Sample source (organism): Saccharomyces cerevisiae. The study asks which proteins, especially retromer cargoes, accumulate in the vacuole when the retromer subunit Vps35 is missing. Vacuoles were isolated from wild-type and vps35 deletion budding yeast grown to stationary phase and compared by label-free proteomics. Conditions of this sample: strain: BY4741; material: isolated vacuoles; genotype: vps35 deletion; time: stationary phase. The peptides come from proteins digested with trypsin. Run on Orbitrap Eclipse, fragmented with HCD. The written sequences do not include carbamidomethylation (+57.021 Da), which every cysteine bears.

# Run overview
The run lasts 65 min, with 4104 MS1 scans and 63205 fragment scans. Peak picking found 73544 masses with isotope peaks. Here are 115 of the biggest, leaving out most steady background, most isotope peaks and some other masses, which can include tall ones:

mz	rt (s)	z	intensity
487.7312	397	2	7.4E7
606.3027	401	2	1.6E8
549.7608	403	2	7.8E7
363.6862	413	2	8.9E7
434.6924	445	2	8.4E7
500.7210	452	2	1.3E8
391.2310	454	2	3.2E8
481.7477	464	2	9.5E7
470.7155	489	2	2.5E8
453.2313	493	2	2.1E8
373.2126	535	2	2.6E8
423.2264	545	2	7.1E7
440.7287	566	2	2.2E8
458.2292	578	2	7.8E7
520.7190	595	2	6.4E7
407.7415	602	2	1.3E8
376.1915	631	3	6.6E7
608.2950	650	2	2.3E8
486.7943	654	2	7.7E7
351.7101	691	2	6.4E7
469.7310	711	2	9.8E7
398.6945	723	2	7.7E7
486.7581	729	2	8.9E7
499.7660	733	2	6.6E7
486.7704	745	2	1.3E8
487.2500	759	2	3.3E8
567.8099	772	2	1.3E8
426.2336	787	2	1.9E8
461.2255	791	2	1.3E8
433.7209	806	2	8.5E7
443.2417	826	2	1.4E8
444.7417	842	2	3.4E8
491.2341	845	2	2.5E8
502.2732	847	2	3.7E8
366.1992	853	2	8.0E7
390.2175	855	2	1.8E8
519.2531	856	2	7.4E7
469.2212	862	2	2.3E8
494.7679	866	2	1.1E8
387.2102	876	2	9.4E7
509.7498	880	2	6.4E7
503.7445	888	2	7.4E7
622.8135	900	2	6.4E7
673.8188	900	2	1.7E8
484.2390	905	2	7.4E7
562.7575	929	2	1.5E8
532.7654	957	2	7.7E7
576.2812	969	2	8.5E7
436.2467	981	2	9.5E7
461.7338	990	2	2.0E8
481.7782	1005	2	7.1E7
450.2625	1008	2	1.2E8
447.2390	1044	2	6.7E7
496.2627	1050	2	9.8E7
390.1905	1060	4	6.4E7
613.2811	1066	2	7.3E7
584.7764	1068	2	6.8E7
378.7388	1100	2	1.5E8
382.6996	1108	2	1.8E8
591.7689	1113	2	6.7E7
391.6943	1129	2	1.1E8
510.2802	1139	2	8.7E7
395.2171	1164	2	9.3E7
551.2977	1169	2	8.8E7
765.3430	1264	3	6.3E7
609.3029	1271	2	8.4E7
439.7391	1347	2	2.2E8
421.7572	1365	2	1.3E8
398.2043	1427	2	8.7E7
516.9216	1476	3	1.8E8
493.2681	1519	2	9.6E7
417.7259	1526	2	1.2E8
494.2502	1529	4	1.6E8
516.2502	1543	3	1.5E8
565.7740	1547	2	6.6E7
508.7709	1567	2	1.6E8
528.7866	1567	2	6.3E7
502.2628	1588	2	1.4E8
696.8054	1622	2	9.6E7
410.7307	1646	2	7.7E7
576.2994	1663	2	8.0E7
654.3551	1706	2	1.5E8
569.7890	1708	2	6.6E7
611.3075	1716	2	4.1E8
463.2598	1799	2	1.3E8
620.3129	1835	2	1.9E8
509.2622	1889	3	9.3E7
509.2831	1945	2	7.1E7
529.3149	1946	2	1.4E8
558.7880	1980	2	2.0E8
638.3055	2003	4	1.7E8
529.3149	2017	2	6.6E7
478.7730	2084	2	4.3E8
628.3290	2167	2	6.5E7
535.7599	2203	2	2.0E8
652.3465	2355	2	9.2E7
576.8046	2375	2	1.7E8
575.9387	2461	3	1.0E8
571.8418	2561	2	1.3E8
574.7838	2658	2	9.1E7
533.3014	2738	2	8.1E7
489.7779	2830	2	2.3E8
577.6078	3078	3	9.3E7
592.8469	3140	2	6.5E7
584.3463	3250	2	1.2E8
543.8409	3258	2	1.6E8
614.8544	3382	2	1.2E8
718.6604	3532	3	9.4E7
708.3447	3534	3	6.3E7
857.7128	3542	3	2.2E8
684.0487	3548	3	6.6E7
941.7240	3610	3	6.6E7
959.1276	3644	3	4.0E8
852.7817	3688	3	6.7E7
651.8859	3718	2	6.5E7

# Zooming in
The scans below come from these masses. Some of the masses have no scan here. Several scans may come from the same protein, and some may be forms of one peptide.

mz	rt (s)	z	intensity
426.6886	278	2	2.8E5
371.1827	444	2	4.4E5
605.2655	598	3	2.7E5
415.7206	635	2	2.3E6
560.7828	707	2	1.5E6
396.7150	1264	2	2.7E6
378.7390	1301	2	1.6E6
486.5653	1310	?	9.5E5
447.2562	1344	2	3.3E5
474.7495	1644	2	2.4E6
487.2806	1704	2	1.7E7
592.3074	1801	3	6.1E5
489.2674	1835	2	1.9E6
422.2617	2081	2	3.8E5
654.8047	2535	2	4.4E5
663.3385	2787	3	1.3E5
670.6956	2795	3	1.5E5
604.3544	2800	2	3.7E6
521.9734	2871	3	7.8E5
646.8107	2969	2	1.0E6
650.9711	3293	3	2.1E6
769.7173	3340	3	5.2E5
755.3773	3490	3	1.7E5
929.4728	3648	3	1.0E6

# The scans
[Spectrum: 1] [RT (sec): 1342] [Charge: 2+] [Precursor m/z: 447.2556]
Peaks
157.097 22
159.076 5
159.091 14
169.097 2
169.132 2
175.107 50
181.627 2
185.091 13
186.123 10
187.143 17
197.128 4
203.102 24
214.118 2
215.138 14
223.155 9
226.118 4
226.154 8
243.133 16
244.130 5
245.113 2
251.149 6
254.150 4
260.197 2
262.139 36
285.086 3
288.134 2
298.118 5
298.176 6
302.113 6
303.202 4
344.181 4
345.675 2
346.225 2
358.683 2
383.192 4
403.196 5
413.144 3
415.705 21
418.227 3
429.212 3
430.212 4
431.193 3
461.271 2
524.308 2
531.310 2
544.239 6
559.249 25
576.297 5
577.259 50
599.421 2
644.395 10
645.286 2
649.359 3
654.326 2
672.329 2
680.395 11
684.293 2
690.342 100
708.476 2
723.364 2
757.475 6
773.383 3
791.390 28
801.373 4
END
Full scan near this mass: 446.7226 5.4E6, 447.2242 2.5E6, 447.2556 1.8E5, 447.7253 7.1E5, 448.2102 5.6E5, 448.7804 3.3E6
Top candidate: NVGVTYLK [more likely than not]
Source protein: Intermembrane lipid transfer protein VPS13 (VPS13, Q07878), if the peptide is right
Fragment matches: 186.123 (a2), 214.118 (b2), 260.197 (y2), 524.308 (y4), 680.395 (y6)
Probable second peptide in the scan: HIIIDGVK (2+, m/z 447.77): 251.149 (b2), 303.202 (y3), 418.227 (y4), 531.310 (y5), 644.395 (y6)

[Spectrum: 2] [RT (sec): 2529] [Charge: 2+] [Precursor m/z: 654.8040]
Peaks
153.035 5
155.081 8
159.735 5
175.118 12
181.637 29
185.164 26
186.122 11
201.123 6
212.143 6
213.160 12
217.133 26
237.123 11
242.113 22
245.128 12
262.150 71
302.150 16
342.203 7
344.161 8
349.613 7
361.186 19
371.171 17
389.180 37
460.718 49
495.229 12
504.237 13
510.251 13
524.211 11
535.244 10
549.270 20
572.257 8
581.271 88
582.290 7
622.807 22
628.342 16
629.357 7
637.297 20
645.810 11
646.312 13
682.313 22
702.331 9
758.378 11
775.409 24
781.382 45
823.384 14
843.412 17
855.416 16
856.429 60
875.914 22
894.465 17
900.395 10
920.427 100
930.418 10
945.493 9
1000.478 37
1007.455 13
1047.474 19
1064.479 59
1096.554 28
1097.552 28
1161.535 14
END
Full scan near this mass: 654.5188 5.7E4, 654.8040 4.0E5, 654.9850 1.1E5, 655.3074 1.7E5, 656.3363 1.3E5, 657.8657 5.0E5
Top candidate: FPGSPWIM(ox)DSR [almost certain]
Source protein: Intermembrane lipid transfer protein VPS13 (VPS13, Q07878)
Fragment matches: 155.081 (int(PG)), 175.118 (y1), 217.133 (a2), 242.113 (int(PGS)), 245.128 (b2), 262.150 (y2), 302.150 (b3), 361.186 (a4), 371.171 (b4-18), 389.180 (b4), 460.718 (y7^2+), 495.229 (y8-18^2+), 504.237 (y8^2+), 524.211 (y4), 549.270 (y10-64^2+), 581.271 (y10^2+), 622.807 (precursor-64^2+), 637.297 (y5), 823.384 (y6), 856.429 (y7-64), 920.427 (y7), 1000.478 (y9-64), 1007.455 (y8), 1064.479 (y9), 1161.535 (y10)

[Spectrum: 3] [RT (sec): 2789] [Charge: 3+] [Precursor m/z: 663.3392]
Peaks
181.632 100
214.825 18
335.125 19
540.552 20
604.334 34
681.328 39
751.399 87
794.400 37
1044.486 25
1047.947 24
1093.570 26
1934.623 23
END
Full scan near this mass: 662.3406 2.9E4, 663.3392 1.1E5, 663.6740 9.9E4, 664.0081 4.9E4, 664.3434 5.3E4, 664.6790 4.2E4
Top candidate: ITHNTNITDNLFQELSK [highly likely]
Source protein: SCF E3 ubiquitin ligase complex F-box protein GRR1 (GRR1, P24814)
Fragment matches: 604.334 (y5), 681.328 (b6), 751.399 (y6), 794.400 (b7), 1093.570 (y9)

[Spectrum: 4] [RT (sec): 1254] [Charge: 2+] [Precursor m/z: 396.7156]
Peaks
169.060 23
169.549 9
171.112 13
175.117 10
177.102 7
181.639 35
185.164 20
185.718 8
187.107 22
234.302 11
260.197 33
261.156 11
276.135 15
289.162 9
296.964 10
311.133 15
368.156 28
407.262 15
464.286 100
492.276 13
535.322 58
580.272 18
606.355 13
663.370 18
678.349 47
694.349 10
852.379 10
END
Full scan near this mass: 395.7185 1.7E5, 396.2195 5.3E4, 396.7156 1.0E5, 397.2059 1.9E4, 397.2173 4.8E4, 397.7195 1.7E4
Top candidate: EGAAGFLK [almost certain]
Source protein: Intermembrane lipid transfer protein VPS13 (VPS13, Q07878)
Fragment matches: 169.060 (b2-18), 260.197 (y2), 261.156 (int(FL)), 276.135 (int(AGF)), 311.133 (b4-18), 368.156 (b5-18), 407.262 (y3), 464.286 (y4), 535.322 (y5), 606.355 (y6), 663.370 (y7)

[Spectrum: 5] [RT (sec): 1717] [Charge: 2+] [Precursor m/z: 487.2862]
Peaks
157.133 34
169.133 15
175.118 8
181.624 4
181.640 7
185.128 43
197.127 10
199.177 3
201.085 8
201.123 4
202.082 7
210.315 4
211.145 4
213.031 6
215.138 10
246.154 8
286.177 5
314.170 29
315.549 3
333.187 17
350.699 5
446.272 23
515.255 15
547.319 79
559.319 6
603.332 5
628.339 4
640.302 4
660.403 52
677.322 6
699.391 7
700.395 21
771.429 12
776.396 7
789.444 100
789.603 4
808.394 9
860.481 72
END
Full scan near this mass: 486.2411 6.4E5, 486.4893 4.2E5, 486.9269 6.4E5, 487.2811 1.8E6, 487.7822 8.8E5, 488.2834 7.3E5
Top candidate: IAEITLSAR [almost certain]
Source protein: Intermembrane lipid transfer protein VPS13 (VPS13, Q07878)
Fragment matches: 157.133 (a2), 175.118 (y1), 185.128 (b2), 197.127 (int(IT-18)), 201.085 (int(AE)), 201.123 (int(LS)), 215.138 (int(IT)), 246.154 (y2), 286.177 (a3), 314.170 (b3), 333.187 (y3), 446.272 (y4), 547.319 (y5), 660.403 (y6), 771.429 (y7-18), 789.444 (y7), 860.481 (y8)

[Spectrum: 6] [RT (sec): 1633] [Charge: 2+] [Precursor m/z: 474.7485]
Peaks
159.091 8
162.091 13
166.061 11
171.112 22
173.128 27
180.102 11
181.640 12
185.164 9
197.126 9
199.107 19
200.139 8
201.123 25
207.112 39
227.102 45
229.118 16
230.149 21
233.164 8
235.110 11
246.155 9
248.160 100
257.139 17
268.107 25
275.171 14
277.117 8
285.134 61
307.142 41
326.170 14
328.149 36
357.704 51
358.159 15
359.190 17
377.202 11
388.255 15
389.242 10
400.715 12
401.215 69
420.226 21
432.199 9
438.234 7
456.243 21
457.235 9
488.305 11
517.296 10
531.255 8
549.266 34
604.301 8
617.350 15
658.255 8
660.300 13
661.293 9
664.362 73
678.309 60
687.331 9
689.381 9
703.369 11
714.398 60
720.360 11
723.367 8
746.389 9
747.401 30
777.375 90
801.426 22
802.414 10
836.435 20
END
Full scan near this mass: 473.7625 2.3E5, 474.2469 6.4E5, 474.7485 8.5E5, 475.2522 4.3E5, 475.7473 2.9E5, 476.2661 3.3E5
Top candidate: FHFEIGAK [almost certain]
Source protein: Intermembrane lipid transfer protein VPS13 (VPS13, Q07878)
Fragment matches: 200.139 (y2-18), 201.123 (y2-17), 257.139 (a2), 275.171 (y3), 285.134 (b2), 388.255 (y4), 401.215 (y7^2+), 432.199 (b3), 517.296 (y5), 664.362 (y6), 801.426 (y7)

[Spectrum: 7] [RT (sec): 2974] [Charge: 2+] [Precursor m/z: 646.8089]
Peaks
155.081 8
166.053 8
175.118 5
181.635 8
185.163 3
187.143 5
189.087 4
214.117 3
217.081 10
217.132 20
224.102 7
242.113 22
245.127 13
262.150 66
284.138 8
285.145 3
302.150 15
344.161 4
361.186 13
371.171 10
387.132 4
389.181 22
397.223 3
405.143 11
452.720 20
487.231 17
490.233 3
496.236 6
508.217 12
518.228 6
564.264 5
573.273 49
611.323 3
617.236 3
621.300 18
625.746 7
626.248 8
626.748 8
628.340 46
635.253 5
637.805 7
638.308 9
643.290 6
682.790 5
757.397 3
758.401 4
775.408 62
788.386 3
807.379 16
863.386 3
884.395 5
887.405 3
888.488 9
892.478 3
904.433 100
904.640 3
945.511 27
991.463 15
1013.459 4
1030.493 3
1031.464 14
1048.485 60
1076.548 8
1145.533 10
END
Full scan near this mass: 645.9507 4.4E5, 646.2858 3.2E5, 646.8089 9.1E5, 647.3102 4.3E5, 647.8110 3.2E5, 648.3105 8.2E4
Relative to scan 2, the neutral mass is about 15.99 Da lighter. Shared peaks include that scan's b2, b3, b4, y1 and y2. Moved by the same mass, divided by the ion's charge: scan 2's y4 to 508.217, y5 to 621.300, y6 to 807.379, y7 to 904.433, y7^2+ to 452.720.
Top candidate: FPGSPWIMDSR [almost certain]
Source protein: Intermembrane lipid transfer protein VPS13 (VPS13, Q07878)
Fragment matches: 155.081 (int(PG)), 175.118 (y1), 217.132 (a2), 224.102 (int(PGS-18)), 242.113 (int(PGS)), 245.127 (b2), 262.150 (y2), 284.138 (b3-18), 302.150 (b3), 361.186 (a4), 371.171 (b4-18), 389.181 (b4), 397.223 (int(PWI)), 452.720 (y7^2+), 487.231 (y8-18^2+), 496.236 (y8^2+), 508.217 (y4), 564.264 (y10-18^2+), 573.273 (y10^2+), 621.300 (y5), 637.805 (precursor-18^2+), 638.308 (precursor-18^2+ isotope), 643.290 (int(PWIMD)), 807.379 (y6), 887.405 (y7-17), 904.433 (y7), 991.463 (y8), 1013.459 (b9-18), 1031.464 (b9), 1048.485 (y9), 1145.533 (y10)
Probable second peptide in the scan: TDMGIFPELNR (2+, m/z 646.82): 217.081 (b2), 405.143 (b4), 518.228 (b5), 628.340 (y5), 775.408 (y6), 888.488 (y7), 945.511 (y8), 1076.548 (y9)

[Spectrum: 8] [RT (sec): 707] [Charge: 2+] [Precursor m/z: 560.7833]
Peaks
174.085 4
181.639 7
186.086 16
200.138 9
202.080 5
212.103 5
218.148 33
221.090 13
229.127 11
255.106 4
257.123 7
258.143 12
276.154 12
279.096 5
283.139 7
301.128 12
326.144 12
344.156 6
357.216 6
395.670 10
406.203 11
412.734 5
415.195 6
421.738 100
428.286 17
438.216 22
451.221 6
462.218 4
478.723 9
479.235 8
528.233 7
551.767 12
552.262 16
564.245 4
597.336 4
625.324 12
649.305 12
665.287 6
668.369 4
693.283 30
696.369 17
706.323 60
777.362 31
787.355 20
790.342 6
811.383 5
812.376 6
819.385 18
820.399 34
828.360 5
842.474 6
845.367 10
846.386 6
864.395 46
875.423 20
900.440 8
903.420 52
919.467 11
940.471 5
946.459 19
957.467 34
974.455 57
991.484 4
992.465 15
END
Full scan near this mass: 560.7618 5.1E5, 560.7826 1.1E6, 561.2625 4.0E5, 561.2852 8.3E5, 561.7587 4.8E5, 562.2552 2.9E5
Top candidate: YDEREPLAK [almost certain]
Source protein: Intermembrane lipid transfer protein VPS13 (VPS13, Q07878)
Fragment matches: 200.138 (y2-18), 218.148 (y2), 279.096 (b2), 357.216 (y6^2+), 395.670 (b6^2+), 412.734 (y7-18^2+), 415.195 (int(ERE)), 421.738 (y7^2+), 428.286 (y4), 478.723 (b8-18^2+), 552.262 (precursor-17^2+), 564.245 (b4), 665.287 (a5), 693.283 (b5), 790.342 (b6), 842.474 (y7), 875.423 (a7), 903.420 (b7), 940.471 (y8-17), 946.459 (a8), 974.455 (b8)

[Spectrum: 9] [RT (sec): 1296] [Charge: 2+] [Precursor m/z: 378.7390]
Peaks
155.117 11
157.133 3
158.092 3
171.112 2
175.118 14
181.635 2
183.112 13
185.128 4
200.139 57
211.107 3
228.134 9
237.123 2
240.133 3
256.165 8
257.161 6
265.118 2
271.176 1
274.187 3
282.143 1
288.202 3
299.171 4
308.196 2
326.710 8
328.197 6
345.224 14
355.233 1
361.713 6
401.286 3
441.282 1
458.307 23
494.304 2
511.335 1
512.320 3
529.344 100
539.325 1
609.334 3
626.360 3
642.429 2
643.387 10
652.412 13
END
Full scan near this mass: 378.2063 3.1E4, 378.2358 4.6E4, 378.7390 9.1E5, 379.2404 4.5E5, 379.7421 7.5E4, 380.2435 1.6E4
Top candidate: NIAIAVR [almost certain]
Source protein: Intermembrane lipid transfer protein VPS13 (VPS13, Q07878)
Fragment matches: 157.133 (int(IA-28)), 158.092 (y1-17), 171.112 (int(AV)), 175.118 (y1), 185.128 (int(IA)), 200.139 (a2), 211.107 (b2-17), 228.134 (b2), 256.165 (int(AIA)), 257.161 (y2-17), 271.176 (a3), 274.187 (y2), 282.143 (b3-17), 299.171 (b3), 328.197 (y3-17), 345.224 (y3), 355.233 (int(AIAV)), 441.282 (y4-17), 458.307 (y4), 512.320 (y5-17), 529.344 (y5), 642.429 (y6)

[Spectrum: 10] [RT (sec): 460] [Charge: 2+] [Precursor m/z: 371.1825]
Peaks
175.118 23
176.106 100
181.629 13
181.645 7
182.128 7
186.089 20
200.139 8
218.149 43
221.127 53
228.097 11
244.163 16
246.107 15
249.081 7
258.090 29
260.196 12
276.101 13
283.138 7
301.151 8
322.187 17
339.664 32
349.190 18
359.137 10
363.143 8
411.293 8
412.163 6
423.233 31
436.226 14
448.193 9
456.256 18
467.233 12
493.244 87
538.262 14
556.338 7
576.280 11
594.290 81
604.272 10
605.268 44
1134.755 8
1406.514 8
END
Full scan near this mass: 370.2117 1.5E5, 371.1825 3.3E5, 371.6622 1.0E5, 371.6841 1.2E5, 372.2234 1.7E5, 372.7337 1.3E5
Top candidate: FTGSMAK [highly likely]
Source protein: Intermembrane lipid transfer protein VPS13 (VPS13, Q07878)
Fragment matches: 200.139 (y2-18), 218.149 (y2), 221.127 (a2), 228.097 (int(TGS-18)), 246.107 (int(TGS)), 258.090 (int(GSM-18)), 276.101 (int(GSM)), 349.190 (y3), 436.226 (y4), 493.244 (y5), 576.280 (y6-18), 594.290 (y6)

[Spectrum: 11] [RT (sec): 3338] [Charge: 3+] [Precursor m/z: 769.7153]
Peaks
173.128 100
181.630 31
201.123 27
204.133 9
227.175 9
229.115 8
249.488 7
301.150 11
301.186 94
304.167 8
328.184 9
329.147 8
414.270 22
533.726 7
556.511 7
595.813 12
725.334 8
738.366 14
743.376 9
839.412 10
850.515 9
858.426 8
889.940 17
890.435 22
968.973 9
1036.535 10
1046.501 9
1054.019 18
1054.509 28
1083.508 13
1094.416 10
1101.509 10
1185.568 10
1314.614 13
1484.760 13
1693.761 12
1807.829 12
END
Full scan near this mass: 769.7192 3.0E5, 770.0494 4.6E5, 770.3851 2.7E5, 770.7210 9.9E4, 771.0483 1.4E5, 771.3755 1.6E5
Top candidate: TVN(deam)GGVFM(ox)NDEYLSHVILPGK [more likely than not]; alternatively TVNGGVFM(ox)N(deam)DEYLSHVILPGK [less likely]
Same sequence; the site is what is uncertain.
Source protein: Intermembrane lipid transfer protein VPS13 (VPS13, Q07878)
Fragment matches (best match): 173.128 (a2), 201.123 (b2), 204.133 (y2), 227.175 (int(IL)), 301.186 (y3), 304.167 (int(GVF)), 329.147 (int(VN(deam)GG)), 414.270 (y4), 850.515 (y8), 889.940 (y15^2+), 890.435 (y15^2+ isotope), 1054.019 (y19^2+), 1484.760 (y13)

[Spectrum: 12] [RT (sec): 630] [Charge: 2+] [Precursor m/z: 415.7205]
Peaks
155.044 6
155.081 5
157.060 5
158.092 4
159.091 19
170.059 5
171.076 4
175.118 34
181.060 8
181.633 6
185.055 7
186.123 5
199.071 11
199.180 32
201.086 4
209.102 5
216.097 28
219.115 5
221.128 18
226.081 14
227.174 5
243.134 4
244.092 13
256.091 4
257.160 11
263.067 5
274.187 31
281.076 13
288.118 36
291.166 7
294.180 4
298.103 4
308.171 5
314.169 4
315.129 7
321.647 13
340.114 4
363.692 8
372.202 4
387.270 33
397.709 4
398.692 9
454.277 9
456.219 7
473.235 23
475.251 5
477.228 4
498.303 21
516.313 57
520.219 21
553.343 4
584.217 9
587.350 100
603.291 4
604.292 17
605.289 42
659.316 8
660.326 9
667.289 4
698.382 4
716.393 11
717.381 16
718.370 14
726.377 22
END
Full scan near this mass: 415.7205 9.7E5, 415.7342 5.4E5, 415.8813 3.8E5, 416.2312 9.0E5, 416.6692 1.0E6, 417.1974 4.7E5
Top candidate: NEAEIVR [almost certain]
Source protein: Mitochondrial acidic protein MAM33 (MAM33, P40513)
Fragment matches: 158.092 (y1-17), 175.118 (y1), 201.086 (int(EA)), 216.097 (a2), 226.081 (b2-18), 243.134 (int(EI)), 244.092 (b2), 257.160 (y2-17), 274.187 (y2), 294.180 (y5^2+), 298.103 (b3-17), 314.169 (int(AEI)), 315.129 (b3), 387.270 (y3), 498.303 (y4-18), 516.313 (y4), 587.350 (y5), 698.382 (y6-18), 716.393 (y6)

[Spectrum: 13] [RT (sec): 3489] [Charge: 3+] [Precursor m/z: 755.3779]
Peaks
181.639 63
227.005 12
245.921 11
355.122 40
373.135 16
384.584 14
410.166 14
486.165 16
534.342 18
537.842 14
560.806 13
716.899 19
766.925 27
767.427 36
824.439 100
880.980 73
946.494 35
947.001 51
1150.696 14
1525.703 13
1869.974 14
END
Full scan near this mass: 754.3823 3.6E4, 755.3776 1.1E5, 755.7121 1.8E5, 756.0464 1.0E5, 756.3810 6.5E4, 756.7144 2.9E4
Top candidate: EDQMIDTSILPTRDDLFVR [highly likely]
Source protein: Mediator of RNA polymerase II transcription subunit 5 (NUT1, P53114)
Fragment matches: 355.122 (b3-18), 373.135 (b3), 486.165 (b4-18), 534.342 (y4), 766.925 (y13^2+), 767.427 (y13^2+ isotope), 824.439 (y14^2+), 880.980 (y15^2+), 946.494 (y16^2+), 947.001 (y16^2+ isotope)

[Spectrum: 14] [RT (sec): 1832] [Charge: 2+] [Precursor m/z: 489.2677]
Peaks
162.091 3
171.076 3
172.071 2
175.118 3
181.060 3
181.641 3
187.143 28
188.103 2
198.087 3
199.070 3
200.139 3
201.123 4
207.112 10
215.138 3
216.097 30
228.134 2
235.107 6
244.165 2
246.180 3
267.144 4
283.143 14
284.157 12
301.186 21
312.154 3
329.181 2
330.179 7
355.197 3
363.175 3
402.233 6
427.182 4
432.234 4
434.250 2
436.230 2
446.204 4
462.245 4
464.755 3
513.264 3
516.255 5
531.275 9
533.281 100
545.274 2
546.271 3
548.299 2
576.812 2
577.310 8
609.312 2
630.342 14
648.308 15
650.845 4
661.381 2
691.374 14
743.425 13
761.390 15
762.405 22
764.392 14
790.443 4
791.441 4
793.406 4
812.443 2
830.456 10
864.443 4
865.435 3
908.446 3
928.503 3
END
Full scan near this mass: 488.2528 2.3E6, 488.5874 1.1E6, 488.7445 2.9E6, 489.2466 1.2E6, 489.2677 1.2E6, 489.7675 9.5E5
Top candidate: FSLVETPGK [almost certain]
Source protein: Mitochondrial acidic protein MAM33 (MAM33, P40513)
Fragment matches: 207.112 (a2), 235.107 (b2), 284.157 (y3-17), 301.186 (y3), 330.179 (b3-18), 402.233 (y4), 513.264 (y5-18), 531.275 (y5), 630.342 (y6), 743.425 (y7), 812.443 (y8-18), 830.456 (y8)
Probable second peptide in the scan: TNLDPFNR (2+, m/z 488.74): 175.118 (y1), 216.097 (b2), 329.181 (b3), 436.230 (y3), 533.281 (y4), 648.308 (y5), 761.390 (y6)

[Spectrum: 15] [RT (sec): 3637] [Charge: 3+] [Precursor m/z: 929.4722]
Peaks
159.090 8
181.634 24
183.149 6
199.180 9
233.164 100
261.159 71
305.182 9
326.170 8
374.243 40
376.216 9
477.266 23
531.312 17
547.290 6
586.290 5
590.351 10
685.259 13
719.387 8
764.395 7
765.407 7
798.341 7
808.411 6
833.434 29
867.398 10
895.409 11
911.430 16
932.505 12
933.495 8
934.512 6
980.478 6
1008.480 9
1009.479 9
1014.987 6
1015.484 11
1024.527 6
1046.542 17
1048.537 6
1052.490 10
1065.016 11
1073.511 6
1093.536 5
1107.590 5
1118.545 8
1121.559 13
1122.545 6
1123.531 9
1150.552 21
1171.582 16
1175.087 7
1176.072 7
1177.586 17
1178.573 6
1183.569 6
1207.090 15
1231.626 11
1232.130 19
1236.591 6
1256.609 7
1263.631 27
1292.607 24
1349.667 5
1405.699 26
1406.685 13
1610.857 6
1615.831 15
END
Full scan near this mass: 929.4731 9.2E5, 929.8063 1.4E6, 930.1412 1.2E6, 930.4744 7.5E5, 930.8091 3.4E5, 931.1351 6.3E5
Top candidate: FILIGDVHEM(ox)PILDMNVNEITASAK [almost certain]
Source protein: Intermembrane lipid transfer protein VPS13 (VPS13, Q07878)
Fragment matches: 233.164 (a2), 261.159 (b2), 305.182 (y3), 374.243 (b3), 376.216 (y4), 477.266 (y5), 586.290 (b10^2+), 590.351 (y6), 719.387 (y7), 808.411 (y15^2+), 833.434 (y8), 932.505 (y9), 1014.987 (y18^2+), 1015.484 (y18^2+ isotope), 1046.542 (y10), 1118.545 (y21-64^2+), 1150.552 (y21^2+), 1171.582 (b10), 1175.087 (y22-64^2+), 1177.586 (y11), 1207.090 (y22^2+), 1231.626 (y23-64^2+), 1232.130 (y23-64^2+ isotope), 1263.631 (y23^2+), 1292.607 (y12), 1405.699 (y13), 1615.831 (y15)

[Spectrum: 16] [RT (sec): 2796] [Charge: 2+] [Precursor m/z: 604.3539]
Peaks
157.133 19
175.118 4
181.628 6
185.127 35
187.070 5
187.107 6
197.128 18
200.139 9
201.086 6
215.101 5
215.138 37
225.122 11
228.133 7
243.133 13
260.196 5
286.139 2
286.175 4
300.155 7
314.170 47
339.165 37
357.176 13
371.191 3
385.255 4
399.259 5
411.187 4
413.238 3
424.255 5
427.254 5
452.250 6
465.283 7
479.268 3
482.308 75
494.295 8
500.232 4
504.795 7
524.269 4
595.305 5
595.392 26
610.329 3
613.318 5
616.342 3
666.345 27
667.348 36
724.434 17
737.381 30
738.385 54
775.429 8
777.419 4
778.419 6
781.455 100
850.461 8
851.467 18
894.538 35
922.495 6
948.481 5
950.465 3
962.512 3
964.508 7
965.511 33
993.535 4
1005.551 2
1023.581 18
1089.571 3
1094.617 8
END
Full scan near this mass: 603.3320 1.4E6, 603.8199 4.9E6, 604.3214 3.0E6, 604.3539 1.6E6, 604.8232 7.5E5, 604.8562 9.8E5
Top candidate: LAEIGELPPLR [almost certain]
Source protein: Intermembrane lipid transfer protein VPS13 (VPS13, Q07878)
Fragment matches: 157.133 (a2), 175.118 (y1), 185.127 (b2), 187.070 (int(GE)), 201.086 (int(AE)), 215.138 (int(EI-28)), 225.122 (int(EI-18)), 243.133 (int(EI)), 286.175 (a3), 300.155 (int(EIG)), 314.170 (b3), 371.191 (int(AEIG)), 385.255 (y3), 399.259 (a4), 413.238 (int(IGEL)), 427.254 (b4), 465.283 (y4-17), 482.308 (y4), 595.305 (b6-18), 595.392 (y5), 613.318 (b6), 724.434 (y6), 781.455 (y7), 894.538 (y8), 1023.581 (y9), 1094.617 (y10)

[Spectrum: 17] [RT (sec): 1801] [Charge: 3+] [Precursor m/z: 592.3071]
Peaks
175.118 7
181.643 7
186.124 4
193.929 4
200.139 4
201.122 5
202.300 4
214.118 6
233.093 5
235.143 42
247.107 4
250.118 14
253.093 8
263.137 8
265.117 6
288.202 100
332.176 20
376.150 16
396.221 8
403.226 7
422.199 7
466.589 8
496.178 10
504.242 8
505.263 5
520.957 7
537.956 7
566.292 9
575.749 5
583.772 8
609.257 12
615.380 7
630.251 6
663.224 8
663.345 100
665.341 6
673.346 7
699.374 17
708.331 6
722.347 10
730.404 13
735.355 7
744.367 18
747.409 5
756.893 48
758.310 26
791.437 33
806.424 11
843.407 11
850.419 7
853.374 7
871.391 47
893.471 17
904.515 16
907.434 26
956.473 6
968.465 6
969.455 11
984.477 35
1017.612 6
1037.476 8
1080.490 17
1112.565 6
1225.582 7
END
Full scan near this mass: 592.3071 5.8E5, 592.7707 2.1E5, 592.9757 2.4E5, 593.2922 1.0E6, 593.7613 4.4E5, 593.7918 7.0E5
Top candidate: YVDHDQIIKPYDLR [almost certain]
Source protein: Intermembrane lipid transfer protein VPS13 (VPS13, Q07878)
Fragment matches: 175.118 (y1), 235.143 (a2), 253.093 (int(DH)), 263.137 (b2), 288.202 (y2), 332.176 (y5^2+), 376.150 (int(PYD)), 396.221 (y6^2+), 403.226 (y3), 466.589 (y11^3+), 496.178 (int(DHDQ)), 504.242 (int(KPYD)), 537.956 (y13^3+), 566.292 (y4), 630.251 (b5), 663.345 (y5), 699.374 (y11^2+), 735.355 (b12-18^2+), 744.367 (b12^2+), 756.893 (y12^2+), 758.310 (b6), 791.437 (y6), 806.424 (y13^2+), 853.374 (b7-18), 871.391 (b7), 904.515 (y7), 984.477 (b8), 1017.612 (y8), 1112.565 (b9)

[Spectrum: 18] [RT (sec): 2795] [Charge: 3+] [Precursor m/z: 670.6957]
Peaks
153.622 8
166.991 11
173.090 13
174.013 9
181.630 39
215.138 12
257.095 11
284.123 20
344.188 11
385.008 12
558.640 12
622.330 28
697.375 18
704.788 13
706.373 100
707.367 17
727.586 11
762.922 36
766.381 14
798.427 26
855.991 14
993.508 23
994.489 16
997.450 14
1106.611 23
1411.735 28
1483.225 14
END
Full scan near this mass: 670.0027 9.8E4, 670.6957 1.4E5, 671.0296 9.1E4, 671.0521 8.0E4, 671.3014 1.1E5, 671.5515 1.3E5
Top candidate: ATELAIPAHLNINYQVSR [highly likely]
Source protein: Protein STU1 (STU1, P38198)
Fragment matches: 173.090 (b2), 284.123 (b3-18), 344.188 (y3-17), 622.330 (y10^2+), 697.375 (y12-18^2+), 706.373 (y12^2+), 762.922 (y13^2+), 766.381 (y6), 798.427 (y14^2+), 993.508 (y8), 1106.611 (y9), 1411.735 (y12)

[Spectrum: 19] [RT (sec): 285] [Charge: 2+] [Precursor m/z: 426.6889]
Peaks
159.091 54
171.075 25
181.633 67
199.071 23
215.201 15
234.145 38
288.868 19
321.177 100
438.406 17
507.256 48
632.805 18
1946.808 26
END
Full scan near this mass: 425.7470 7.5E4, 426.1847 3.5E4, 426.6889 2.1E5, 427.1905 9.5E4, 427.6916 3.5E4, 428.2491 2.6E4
Top candidate: ESEWSSK [highly likely]
Source protein: Intermembrane lipid transfer protein VPS13 (VPS13, Q07878)
Fragment matches: 159.091 (imm(W)), 199.071 (b2-18), 234.145 (y2), 321.177 (y3), 507.256 (y4)

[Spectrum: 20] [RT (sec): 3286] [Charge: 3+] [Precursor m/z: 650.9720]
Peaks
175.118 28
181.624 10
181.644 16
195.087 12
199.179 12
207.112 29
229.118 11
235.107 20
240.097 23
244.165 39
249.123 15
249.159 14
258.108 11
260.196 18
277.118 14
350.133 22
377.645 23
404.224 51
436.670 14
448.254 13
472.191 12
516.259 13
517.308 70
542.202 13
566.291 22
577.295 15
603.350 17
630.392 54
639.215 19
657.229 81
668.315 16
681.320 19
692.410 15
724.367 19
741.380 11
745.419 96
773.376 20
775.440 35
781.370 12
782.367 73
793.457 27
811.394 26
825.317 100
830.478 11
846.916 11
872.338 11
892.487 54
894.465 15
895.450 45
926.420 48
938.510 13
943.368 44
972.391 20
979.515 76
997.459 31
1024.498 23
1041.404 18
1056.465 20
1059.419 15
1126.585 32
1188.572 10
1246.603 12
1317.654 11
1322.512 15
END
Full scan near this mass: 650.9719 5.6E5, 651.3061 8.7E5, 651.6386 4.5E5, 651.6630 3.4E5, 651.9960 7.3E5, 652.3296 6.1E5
Top candidate: GHSEMDPAFSFDILTQR [almost certain]
Source protein: Intermembrane lipid transfer protein VPS13 (VPS13, Q07878)
Fragment matches: 175.118 (y1), 195.087 (b2), 207.112 (int(FS-28)), 229.118 (int(DI)), 235.107 (int(FS)), 350.133 (int(SFD)), 377.645 (b7^2+), 404.224 (y3), 517.308 (y4), 542.202 (b5), 630.392 (y5), 639.215 (b6-18), 657.229 (b6), 745.419 (y6), 825.317 (b8), 892.487 (y7), 972.391 (b9), 979.515 (y8), 1041.404 (b10-18), 1059.419 (b10), 1126.585 (y9)

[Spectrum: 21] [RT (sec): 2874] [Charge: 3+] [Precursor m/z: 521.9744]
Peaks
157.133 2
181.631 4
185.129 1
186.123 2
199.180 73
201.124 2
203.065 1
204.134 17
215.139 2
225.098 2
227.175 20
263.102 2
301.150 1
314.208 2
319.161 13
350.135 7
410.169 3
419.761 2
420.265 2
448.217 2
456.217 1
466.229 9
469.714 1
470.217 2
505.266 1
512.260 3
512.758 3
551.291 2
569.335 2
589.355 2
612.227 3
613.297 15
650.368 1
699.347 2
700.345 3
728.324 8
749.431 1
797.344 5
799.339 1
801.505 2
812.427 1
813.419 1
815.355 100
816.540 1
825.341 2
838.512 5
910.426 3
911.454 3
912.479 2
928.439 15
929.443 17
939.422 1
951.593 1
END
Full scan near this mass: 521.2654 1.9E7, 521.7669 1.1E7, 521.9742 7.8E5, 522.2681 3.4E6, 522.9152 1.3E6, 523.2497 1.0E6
Relative to scan 16, the neutral mass is about 356.21 Da heavier. Recurring here: scan 16's b2. Shifted by that mass: scan 16's y4 to 838.512 (y7 here), y5 to 951.593 (y8 here).
Top candidate: LAEIGELPPLRLDK [highly likely]
Source protein: Intermembrane lipid transfer protein VPS13 (VPS13, Q07878)
Fragment matches: 157.133 (a2), 185.129 (b2), 419.761 (y7^2+), 569.335 (y10^2+), 838.512 (y7), 951.593 (y8)

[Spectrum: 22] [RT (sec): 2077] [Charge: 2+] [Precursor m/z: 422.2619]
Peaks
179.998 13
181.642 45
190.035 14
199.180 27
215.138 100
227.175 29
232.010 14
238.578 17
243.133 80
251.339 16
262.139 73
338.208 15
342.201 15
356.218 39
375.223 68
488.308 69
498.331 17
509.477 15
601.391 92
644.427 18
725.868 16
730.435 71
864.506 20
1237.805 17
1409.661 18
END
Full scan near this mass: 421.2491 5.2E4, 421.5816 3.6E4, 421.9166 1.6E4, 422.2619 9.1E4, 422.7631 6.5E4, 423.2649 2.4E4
Top candidate: IEILLDK [almost certain]
Source protein: Intermembrane lipid transfer protein VPS13 (VPS13, Q07878)
Fragment matches: 199.180 (int(IL-28)), 215.138 (a2), 227.175 (int(IL)), 243.133 (b2), 262.139 (y2), 338.208 (b3-18), 342.201 (int(LLD)), 356.218 (b3), 375.223 (y3), 488.308 (y4), 601.391 (y5), 730.435 (y6)

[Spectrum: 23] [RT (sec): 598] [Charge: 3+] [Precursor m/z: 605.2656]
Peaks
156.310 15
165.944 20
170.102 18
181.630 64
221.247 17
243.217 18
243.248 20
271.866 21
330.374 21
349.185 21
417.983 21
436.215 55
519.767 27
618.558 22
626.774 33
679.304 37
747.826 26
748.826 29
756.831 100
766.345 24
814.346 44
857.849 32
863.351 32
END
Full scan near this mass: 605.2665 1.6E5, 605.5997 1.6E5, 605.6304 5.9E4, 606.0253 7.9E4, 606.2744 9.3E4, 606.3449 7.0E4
Top candidate: VSDPYKDDQSNESSSR [almost certain]
Source protein: Intermembrane lipid transfer protein VPS13 (VPS13, Q07878)
Fragment matches: 349.185 (y3), 436.215 (y4), 626.774 (y11^2+), 679.304 (y6), 747.826 (y13-18^2+), 756.831 (y13^2+), 766.345 (y7), 814.346 (y14^2+), 857.849 (y15^2+)

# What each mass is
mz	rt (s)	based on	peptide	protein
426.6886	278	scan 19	ESEWSSK	VPS13
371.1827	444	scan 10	FTGSMAK	VPS13
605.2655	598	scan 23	VSDPYKDDQSNESSSR	VPS13
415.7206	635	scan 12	NEAEIVR	MAM33
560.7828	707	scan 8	YDEREPLAK	VPS13
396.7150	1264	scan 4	EGAAGFLK	VPS13
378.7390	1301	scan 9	NIAIAVR	VPS13
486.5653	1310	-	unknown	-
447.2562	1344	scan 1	NVGVTYLK (uncertain)	VPS13, if the peptide is right
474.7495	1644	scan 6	FHFEIGAK	VPS13
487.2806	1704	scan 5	IAEITLSAR	VPS13
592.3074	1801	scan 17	YVDHDQIIKPYDLR	VPS13
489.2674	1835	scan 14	FSLVETPGK	MAM33
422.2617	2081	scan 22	IEILLDK	VPS13
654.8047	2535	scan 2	FPGSPWIM(ox)DSR	VPS13
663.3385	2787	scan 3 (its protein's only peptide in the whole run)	ITHNTNITDNLFQELSK	GRR1 (rests on one peptide)
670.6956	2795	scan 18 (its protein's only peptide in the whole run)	ATELAIPAHLNINYQVSR	STU1 (rests on one peptide)
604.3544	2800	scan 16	LAEIGELPPLR	VPS13
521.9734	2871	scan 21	LAEIGELPPLRLDK	VPS13
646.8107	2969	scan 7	FPGSPWIMDSR	VPS13
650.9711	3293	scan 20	GHSEMDPAFSFDILTQR	VPS13
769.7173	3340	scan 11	TVN(deam)GGVFM(ox)NDEYLSHVILPGK (site uncertain)	VPS13
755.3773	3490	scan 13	EDQMIDTSILPTRDDLFVR	NUT1
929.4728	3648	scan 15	FILIGDVHEM(ox)PILDMNVNEITASAK	VPS13

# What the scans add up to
- Scans 2, 4, 5, 6, 7, 8, 9, 10, 11, 15, 16, 17, 19, 20, 21, 22 and 23: 16 peptides of Intermembrane lipid transfer protein VPS13 (VPS13, Q07878). These scans cover residues 1753-1777, 1819-1844, 2074-2090, 2268-2274, 2402-2408, 2444-2459, 2501-2514, 2710-2720, 2901-2907, 2964-2971, 3019-3032, 3042-3062 and 3128-3134 of its 3144 residues. Scan 1 may belong here too.
- Scans 12 and 14: 2 peptides of Mitochondrial acidic protein MAM33 (MAM33, P40513). These scans cover residues 86-101 of its 266 residues.